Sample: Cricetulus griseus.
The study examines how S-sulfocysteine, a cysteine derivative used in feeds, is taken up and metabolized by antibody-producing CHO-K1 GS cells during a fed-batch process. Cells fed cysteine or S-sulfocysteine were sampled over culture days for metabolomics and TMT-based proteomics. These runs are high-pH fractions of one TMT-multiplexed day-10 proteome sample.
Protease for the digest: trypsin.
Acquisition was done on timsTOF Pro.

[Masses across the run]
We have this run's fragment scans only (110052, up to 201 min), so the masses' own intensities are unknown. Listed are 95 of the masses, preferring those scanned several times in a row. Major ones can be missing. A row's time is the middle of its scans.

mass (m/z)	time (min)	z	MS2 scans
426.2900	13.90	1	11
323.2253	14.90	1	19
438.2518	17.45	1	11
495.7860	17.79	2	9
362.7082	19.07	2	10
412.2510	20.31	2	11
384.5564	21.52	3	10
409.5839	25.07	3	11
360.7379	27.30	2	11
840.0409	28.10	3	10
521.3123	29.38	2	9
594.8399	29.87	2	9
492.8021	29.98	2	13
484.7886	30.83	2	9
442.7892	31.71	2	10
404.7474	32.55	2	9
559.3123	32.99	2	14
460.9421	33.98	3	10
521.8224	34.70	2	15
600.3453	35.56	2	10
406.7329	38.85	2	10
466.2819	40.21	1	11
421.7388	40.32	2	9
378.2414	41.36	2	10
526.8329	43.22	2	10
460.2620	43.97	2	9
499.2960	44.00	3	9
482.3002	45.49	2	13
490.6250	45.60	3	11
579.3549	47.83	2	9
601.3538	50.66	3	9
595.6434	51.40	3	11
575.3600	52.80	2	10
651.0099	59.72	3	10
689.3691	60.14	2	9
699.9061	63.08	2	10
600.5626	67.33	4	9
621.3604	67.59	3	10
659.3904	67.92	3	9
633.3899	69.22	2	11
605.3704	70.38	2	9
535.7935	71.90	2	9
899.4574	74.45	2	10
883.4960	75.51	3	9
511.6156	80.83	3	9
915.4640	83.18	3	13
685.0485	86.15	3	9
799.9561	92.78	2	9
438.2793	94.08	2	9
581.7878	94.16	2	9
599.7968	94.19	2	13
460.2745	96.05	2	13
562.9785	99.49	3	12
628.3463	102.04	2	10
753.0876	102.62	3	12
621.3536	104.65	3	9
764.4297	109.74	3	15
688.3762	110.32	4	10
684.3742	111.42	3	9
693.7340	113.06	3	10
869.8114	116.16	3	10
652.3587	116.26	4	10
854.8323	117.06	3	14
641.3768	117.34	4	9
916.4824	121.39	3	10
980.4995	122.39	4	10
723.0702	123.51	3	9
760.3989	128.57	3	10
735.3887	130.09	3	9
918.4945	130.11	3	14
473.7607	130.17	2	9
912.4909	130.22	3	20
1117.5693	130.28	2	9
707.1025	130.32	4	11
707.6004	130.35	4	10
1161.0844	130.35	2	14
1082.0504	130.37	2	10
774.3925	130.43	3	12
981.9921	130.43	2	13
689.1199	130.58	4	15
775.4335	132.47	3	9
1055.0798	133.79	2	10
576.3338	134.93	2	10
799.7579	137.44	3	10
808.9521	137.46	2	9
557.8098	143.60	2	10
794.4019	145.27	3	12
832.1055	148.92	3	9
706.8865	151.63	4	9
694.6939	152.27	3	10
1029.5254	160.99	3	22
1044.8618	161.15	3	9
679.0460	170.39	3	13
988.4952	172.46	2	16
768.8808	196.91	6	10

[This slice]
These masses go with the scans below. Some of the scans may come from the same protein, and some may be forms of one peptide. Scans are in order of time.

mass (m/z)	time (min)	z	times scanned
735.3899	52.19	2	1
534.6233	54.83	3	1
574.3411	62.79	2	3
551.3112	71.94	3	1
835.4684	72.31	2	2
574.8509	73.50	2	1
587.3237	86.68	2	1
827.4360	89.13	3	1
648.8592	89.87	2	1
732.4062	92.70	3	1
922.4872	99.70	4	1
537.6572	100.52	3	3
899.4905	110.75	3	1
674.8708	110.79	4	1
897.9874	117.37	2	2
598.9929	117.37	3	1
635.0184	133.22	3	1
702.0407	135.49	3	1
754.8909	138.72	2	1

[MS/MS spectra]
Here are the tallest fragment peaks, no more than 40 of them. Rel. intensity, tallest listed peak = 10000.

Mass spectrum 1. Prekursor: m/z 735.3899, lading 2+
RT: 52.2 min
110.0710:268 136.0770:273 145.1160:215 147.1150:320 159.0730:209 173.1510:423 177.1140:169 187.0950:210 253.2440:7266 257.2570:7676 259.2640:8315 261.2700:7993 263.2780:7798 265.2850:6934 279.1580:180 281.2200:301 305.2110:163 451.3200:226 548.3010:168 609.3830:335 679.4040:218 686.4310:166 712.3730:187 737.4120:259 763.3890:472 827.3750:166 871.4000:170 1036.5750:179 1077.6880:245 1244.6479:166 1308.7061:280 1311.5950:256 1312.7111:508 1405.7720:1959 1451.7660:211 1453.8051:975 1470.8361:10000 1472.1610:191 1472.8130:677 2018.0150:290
First choice: [TMTpro]-SM[Oxidation]ETYSK[TMTpro]
Confidence: 60%
Fragment assignments:
y1: 451.32
Y immonium: 136.08

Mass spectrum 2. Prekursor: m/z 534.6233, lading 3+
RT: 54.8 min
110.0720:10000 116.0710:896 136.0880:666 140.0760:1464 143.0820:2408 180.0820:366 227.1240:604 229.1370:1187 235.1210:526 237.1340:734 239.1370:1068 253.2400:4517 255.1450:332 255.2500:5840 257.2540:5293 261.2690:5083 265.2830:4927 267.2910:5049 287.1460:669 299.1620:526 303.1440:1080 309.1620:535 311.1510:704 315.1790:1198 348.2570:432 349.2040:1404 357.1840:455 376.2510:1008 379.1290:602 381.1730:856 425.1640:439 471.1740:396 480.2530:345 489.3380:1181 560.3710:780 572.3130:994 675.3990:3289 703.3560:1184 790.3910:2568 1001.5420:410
First choice: [TMTpro]-ALADHSMAQTPR
Confidence: 90%
Fragment assignments:
y5: 572.31
y6: 703.36
y7: 790.39
b1: 376.25
b2: 489.34
b3: 560.37
b4: 675.40
y2-NH3: 255.15
a1: 348.26
H immonium: 110.07

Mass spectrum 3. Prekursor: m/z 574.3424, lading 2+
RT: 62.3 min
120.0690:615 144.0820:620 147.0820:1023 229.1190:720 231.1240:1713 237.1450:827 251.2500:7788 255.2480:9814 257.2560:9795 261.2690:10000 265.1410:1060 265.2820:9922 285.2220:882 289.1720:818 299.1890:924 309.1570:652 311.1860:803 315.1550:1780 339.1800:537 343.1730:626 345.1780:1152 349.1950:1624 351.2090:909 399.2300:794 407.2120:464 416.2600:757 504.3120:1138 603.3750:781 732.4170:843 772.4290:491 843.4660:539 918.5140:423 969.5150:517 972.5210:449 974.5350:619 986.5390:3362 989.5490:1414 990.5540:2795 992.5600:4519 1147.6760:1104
First choice: [TMTpro]-AGAVEQLR
Confidence: 90%
Fragment assignments:
y3: 416.26
y7: 772.43
b3: 504.31
b4: 603.38
b5: 732.42
y3-NH3: 399.23
precursor: 1147.68

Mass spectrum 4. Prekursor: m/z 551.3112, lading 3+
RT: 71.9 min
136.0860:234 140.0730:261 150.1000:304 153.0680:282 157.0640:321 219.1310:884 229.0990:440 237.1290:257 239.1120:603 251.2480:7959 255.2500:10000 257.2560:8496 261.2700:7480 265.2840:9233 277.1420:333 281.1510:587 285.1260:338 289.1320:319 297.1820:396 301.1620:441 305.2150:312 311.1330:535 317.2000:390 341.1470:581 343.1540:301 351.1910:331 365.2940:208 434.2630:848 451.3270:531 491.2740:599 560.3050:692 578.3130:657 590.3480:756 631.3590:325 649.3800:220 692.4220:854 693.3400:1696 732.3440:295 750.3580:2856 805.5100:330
First choice: [TMTpro]-EGSDGPLAT[Dehydrated]SK[TMTpro]
Confidence: 25%
Other candidates: [TMTpro]-EGSDGPLATS[Dehydrated]K[TMTpro] (prob. 15%)
The site of the modification is ambiguous.
Fragment assignments for the first candidate:
y1: 451.33
y4: 692.42
y5: 805.51
b1: 434.26
b2: 491.27
b3: 578.31
b4: 693.34
b5: 750.36
b3-H2O: 560.31
b5-H2O: 732.34
whole tag: 305.22

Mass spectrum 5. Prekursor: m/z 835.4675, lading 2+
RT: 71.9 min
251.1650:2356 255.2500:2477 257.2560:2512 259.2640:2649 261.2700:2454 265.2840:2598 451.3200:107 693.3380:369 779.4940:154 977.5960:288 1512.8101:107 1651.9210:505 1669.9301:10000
First choice: [TMTpro]-EGSDGPLATSK[TMTpro]
Confidence: 60%
Fragment assignments:
y1: 451.32
y7: 977.60
b4: 693.34
precursor: 1669.93

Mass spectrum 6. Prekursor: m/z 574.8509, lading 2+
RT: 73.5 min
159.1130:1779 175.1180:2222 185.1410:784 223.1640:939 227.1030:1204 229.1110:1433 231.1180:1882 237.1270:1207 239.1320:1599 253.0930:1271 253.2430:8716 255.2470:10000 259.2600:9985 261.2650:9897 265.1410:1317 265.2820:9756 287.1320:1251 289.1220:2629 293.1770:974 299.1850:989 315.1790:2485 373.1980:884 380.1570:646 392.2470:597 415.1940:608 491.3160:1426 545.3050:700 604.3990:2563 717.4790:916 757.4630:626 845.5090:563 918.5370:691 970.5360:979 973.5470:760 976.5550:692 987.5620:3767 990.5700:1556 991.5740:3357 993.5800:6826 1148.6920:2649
First choice: [TMTpro]-SVLLQER
Confidence: 90%
Fragment assignments:
y1: 175.12
y4: 545.31
y6: 757.46
b1: 392.25
b2: 491.32
b3: 604.40
b4: 717.48
y2-NH3: 287.13
y3-NH3: 415.19
precursor: 1148.69

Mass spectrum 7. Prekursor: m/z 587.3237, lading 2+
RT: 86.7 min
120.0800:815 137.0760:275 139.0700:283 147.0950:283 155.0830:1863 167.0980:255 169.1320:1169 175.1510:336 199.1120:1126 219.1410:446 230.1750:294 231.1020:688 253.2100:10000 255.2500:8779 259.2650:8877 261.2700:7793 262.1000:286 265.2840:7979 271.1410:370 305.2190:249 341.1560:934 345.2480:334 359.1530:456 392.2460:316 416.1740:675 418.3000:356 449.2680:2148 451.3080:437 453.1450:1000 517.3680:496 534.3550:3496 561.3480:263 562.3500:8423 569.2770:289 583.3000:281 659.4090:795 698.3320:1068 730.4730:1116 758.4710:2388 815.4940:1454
First choice: [TMTpro]-SGLPVGPEN
Confidence: 99%
Fragment assignments:
y2: 262.10
y3: 359.15
y4: 416.17
b1: 392.25
b2: 449.27
b3: 562.35
b4: 659.41
b5: 758.47
b6: 815.49
a3: 534.36
a5: 730.47

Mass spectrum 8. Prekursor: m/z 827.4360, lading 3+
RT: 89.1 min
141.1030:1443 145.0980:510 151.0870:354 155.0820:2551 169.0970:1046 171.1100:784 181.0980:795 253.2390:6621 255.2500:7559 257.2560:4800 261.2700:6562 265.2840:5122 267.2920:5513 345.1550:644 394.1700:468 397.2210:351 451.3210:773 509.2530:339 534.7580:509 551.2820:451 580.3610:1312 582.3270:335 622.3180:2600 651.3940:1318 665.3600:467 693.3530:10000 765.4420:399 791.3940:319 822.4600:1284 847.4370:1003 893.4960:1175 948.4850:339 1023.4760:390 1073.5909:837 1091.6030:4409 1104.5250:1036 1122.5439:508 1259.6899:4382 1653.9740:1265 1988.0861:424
First choice: [TMTpro]-DMAAPGTSSVPAPTAGNAEK[TMTpro]
Confidence: 99%
Fragment assignments:
y1: 451.32
y2: 580.36
y3: 651.39
y4: 765.44
y5: 822.46
y6: 893.50
y8: 1091.60
y10: 1259.69
b2: 551.28
b3: 622.32
b4: 693.35
b6: 847.44
b7: 948.49
b9: 1122.54
y8-H2O: 1073.59
b9-H2O: 1104.53
a4: 665.36

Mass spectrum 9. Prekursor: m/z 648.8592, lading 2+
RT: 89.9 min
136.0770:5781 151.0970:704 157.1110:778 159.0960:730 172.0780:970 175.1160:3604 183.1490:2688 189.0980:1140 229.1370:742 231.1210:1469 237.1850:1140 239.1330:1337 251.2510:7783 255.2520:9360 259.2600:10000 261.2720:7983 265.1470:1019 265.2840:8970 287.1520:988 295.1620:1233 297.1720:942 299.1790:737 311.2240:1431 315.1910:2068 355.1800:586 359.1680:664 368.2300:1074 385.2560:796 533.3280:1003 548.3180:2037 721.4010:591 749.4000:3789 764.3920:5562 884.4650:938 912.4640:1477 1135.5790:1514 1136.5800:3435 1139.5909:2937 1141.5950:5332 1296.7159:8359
First choice: [TMTpro]-LDSEYPLR
Confidence: 98%
Fragment assignments:
y1: 175.12
y3: 385.26
y4: 548.32
y6: 764.39
b2: 533.33
b4: 749.40
b5: 912.46
y3-NH3: 368.23
a4: 721.40
a5: 884.47
precursor: 1296.72
Y immonium: 136.08

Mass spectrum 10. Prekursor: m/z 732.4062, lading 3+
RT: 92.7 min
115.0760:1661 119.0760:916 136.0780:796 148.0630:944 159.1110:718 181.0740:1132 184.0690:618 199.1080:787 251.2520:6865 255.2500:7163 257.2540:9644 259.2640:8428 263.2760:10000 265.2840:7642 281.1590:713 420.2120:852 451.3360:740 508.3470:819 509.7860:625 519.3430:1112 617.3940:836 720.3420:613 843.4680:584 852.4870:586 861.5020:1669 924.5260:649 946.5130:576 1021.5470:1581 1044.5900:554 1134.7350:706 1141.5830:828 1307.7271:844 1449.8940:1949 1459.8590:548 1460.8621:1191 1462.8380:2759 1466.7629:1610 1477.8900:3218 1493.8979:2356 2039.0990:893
First choice: [TMTpro]-LTVENSPK[TMTpro]PETGVSE
Confidence: 70%
Fragment assignments:
y1: 148.06
b2: 519.34
b5: 861.50
b8: 1477.89
b10++: 852.49
b8-H2O: 1459.86
b8-NH3: 1460.86
a8: 1449.89

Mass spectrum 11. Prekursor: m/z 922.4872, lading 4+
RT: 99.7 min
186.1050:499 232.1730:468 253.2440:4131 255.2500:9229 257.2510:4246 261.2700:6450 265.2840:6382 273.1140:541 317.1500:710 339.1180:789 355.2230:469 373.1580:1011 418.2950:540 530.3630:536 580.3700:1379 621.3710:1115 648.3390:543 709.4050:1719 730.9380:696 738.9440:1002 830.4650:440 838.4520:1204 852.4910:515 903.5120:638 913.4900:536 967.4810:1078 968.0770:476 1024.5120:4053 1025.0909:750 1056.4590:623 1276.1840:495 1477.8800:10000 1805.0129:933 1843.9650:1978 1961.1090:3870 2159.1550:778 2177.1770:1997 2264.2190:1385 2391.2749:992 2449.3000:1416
First choice: [TMTpro]-LTVENSPK[TMTpro]PETGVSESQGTLGEEEEK[TMTpro]
Confidence: 99%
Fragment assignments:
y2: 580.37
y3: 709.41
y4: 838.45
y5: 967.48
y6: 1024.51
y9++: 648.34
b1: 418.30
b8: 1477.88
b10++: 852.49
b11: 1805.01
b13: 1961.11
b15: 2177.18
b16: 2264.22
b18: 2449.30
b8-NH3++: 730.94
b15-H2O: 2159.16
precursor++: 1843.97
PK[TMTpro] internal: 530.36

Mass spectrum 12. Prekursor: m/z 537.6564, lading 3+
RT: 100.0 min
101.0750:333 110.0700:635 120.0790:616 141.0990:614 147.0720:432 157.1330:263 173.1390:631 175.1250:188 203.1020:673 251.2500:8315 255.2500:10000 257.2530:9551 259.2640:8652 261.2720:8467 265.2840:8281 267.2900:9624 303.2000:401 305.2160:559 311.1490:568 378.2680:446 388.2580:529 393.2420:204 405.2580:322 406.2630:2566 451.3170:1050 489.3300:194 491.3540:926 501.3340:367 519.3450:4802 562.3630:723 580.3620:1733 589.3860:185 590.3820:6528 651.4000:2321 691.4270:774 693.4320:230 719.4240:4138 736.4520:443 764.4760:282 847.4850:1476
First choice: [TMTpro]-TIAEQLAEK[TMTpro]
Confidence: 99%
Fragment assignments:
y1: 451.32
y2: 580.36
y3: 651.40
y4: 764.48
b1: 406.26
b2: 519.35
b3: 590.38
b4: 719.42
b5: 847.49
b2-H2O: 501.33
a1: 378.27
a2: 491.35
a4: 691.43
whole tag: 305.22

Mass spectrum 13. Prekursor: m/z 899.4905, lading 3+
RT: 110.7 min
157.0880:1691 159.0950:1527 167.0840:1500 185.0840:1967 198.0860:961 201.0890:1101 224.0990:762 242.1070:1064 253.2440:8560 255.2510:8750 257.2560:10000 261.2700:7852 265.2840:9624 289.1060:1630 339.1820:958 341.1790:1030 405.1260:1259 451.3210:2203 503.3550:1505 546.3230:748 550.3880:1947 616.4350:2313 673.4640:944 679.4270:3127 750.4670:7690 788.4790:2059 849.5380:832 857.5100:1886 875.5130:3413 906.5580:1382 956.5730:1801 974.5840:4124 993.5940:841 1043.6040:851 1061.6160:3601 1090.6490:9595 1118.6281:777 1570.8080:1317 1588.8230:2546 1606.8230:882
First choice: [TMTpro]-VVLGDSVSGGTSDQPSGVAEVK[TMTpro]
Confidence: 99%
Fragment assignments:
y1: 451.32
y2: 550.39
y3: 679.43
y4: 750.47
y5: 849.54
y6: 906.56
y7: 993.59
y8: 1090.65
b2: 503.36
b3: 616.44
b4: 673.46
b5: 788.48
b6: 875.51
b7: 974.58
b8: 1061.62
b9: 1118.63
b14: 1606.82
b6-H2O: 857.51
b7-H2O: 956.57
b8-H2O: 1043.60
b14-H2O: 1588.82
AE internal: 201.09
PSGV internal: 341.18

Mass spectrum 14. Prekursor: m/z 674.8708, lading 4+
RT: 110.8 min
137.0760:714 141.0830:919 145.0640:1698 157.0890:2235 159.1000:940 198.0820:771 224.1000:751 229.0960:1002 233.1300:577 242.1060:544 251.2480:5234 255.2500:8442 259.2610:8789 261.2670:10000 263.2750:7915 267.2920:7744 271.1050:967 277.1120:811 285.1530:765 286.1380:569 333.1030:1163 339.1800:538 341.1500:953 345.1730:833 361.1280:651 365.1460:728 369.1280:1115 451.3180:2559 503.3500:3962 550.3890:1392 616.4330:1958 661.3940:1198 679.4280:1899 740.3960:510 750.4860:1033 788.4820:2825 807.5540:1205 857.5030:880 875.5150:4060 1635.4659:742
The same neutral mass as scan 13, in a different charge state and at about the same time. Shared peaks include that scan's b2, b3, b5, b6, y1, y2 and y3.
First choice: [TMTpro]-VVLGDSVSGGTSDQPSGVAEVK[TMTpro]
Confidence: 90%
Fragment assignments:
y1: 451.32
y2: 550.39
y3: 679.43
b2: 503.35
b3: 616.43
b5: 788.48
b6: 875.52
b6-H2O: 857.50
LGD internal: 286.14

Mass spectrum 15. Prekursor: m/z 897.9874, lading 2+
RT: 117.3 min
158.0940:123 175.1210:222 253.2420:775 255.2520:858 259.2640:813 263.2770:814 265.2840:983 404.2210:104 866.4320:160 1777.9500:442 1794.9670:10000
First choice: [TMTpro]-NQGFDVVLVDTAGR
Confidence: 60%
Fragment assignments:
y1: 175.12
y4: 404.22
b5: 866.43
y1-NH3: 158.09
precursor: 1794.97

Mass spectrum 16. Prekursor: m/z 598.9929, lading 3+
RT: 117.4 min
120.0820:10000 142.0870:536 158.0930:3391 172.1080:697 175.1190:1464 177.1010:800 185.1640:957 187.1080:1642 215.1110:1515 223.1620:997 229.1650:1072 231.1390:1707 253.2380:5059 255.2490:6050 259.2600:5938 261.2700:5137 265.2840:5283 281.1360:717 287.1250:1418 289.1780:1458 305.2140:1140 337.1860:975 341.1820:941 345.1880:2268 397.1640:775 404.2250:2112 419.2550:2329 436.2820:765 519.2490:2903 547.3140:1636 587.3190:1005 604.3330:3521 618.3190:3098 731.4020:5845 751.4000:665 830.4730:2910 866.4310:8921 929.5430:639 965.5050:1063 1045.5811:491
First choice: [TMTpro]-NQGFDVVLVDTAGR
Confidence: 99%
Fragment assignments:
y1: 175.12
y4: 404.23
y5: 519.25
y6: 618.32
y7: 731.40
y8: 830.47
y9: 929.54
b1: 419.26
b2: 547.31
b3: 604.33
b4: 751.40
b5: 866.43
b6: 965.51
y1-NH3: 158.09
y2-NH3: 215.11
b3-NH3: 587.32
F immonium: 120.08
whole tag: 305.21

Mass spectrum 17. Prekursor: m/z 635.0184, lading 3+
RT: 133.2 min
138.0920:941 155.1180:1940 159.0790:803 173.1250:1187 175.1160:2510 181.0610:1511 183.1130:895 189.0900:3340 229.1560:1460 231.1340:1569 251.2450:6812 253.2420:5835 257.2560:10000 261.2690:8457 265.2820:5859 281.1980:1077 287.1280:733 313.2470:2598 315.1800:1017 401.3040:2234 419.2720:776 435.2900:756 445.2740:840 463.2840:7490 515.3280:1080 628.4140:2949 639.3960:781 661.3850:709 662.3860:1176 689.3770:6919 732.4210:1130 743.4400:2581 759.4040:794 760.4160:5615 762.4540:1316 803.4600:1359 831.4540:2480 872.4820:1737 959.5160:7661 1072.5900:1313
First choice: [TMTpro]-GTPEAALSEDINLIR
Confidence: 99%
Fragment assignments:
y1: 175.12
y4: 515.33
y5: 628.41
y6: 743.44
y7: 872.48
y8: 959.52
y9: 1072.59
b2: 463.28
b4: 689.38
b5: 760.42
b6: 831.45
b2-H2O: 445.27
a2: 435.29
a4: 661.39
a5: 732.42
a6: 803.46

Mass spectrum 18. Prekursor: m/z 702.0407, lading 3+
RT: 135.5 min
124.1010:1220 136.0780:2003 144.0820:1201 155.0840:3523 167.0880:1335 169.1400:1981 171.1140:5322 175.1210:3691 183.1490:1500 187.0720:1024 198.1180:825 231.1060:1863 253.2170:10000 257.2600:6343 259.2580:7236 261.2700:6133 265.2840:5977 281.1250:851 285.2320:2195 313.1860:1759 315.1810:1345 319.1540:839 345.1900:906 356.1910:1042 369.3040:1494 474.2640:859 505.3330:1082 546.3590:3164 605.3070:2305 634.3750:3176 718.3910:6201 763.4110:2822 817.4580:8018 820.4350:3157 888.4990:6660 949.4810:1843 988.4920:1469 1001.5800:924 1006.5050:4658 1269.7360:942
First choice: [TMTpro]-SLEEGEGPIAVIMTPTR
Confidence: 90%
Fragment assignments:
y1: 175.12
y4: 474.26
y5: 605.31
y6: 718.39
y7: 817.46
y8: 888.50
y9: 1001.58
b2: 505.33
b3: 634.38
b4: 763.41
b5: 820.44
b6: 949.48
b7: 1006.51
y3-NH3: 356.19
b7-H2O: 988.49
AV internal: 171.11
EG internal: 187.07

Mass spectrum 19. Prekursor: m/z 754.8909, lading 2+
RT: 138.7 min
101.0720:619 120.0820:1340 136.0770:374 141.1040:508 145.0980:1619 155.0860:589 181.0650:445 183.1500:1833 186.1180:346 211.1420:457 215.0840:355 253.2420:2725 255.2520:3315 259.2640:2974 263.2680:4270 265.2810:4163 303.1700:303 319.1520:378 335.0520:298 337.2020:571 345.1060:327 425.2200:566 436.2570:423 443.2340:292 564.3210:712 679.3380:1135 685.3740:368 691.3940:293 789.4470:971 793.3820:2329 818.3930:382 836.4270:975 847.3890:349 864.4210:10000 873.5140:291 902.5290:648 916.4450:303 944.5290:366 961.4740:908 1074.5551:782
First choice: [TMTpro]-MQDNAPLMTAL
Confidence: 99%
Fragment assignments:
b1: 436.26
b2: 564.32
b3: 679.34
b4: 793.38
b5: 864.42
b6: 961.47
b7: 1074.56
b5-NH3: 847.39
a5: 836.43
PLMT internal: 443.23
Q immonium: 101.07

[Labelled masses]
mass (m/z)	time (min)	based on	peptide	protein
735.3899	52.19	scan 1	[TMTpro]-SM[Oxidation]ETYSK[TMTpro] (uncertain)	Probable ATP-dependent RNA helicase DDX46 (G3H160), if the peptide is right
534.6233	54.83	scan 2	[TMTpro]-ALADHSMAQTPR	Srpra
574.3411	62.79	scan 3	[TMTpro]-AGAVEQLR	Srpra
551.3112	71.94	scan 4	[TMTpro]-EGSDGPLAT[Dehydrated]SK[TMTpro] (only a guess)	Srpra, if the peptide is right
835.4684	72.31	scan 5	[TMTpro]-EGSDGPLATSK[TMTpro] (uncertain)	Srpra, if the peptide is right
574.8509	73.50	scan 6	[TMTpro]-SVLLQER	Srpra
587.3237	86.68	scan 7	[TMTpro]-SGLPVGPEN	Srpra
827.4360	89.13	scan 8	[TMTpro]-DMAAPGTSSVPAPTAGNAEK[TMTpro]	Probable ATP-dependent RNA helicase DDX46 (G3H160)
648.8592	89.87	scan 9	[TMTpro]-LDSEYPLR	Denr
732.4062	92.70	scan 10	[TMTpro]-LTVENSPK[TMTpro]PETGVSE (uncertain)	Denr, if the peptide is right
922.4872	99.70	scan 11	[TMTpro]-LTVENSPK[TMTpro]PETGVSESQGTLGEEEEK[TMTpro]	Denr
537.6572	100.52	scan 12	[TMTpro]-TIAEQLAEK[TMTpro]	Probable ATP-dependent RNA helicase DDX46 (G3H160)
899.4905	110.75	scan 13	[TMTpro]-VVLGDSVSGGTSDQPSGVAEVK[TMTpro]	Probable ATP-dependent RNA helicase DDX46 (G3H160)
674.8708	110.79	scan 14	[TMTpro]-VVLGDSVSGGTSDQPSGVAEVK[TMTpro]	Probable ATP-dependent RNA helicase DDX46 (G3H160)
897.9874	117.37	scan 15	[TMTpro]-NQGFDVVLVDTAGR (uncertain)	Srpra, if the peptide is right
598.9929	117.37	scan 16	[TMTpro]-NQGFDVVLVDTAGR	Srpra
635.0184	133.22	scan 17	[TMTpro]-GTPEAALSEDINLIR	Srpra
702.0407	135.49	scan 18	[TMTpro]-SLEEGEGPIAVIMTPTR	Probable ATP-dependent RNA helicase DDX46 (G3H160)
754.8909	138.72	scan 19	[TMTpro]-MQDNAPLMTAL	Srpra

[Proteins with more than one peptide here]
- Scans 2, 3, 6, 7, 16, 17 and 19: 7 peptides of Signal recognition particle receptor subunit alpha (Srpra, G3HFJ5). These scans cover residues 35-41, 192-200, 267-281, 457-464, 509-533 and 567-578 of its 636 residues. Scans 4, 5 and 15 may belong here too.
- Scans 8, 12, 13, 14 and 18: 4 peptides of Probable ATP-dependent RNA helicase DDX46 (I79_003884, G3H160). These scans cover residues 83-104, 580-596, 970-989 and 1036-1044 of its 1172 residues. Scan 1 may belong here too.
- Scans 9 and 11: 2 peptides of Density-regulated protein (Denr, A0A8C2N3T0). These scans cover residues 23-30 and 68-93 of its 198 residues. Scan 10 may belong here too.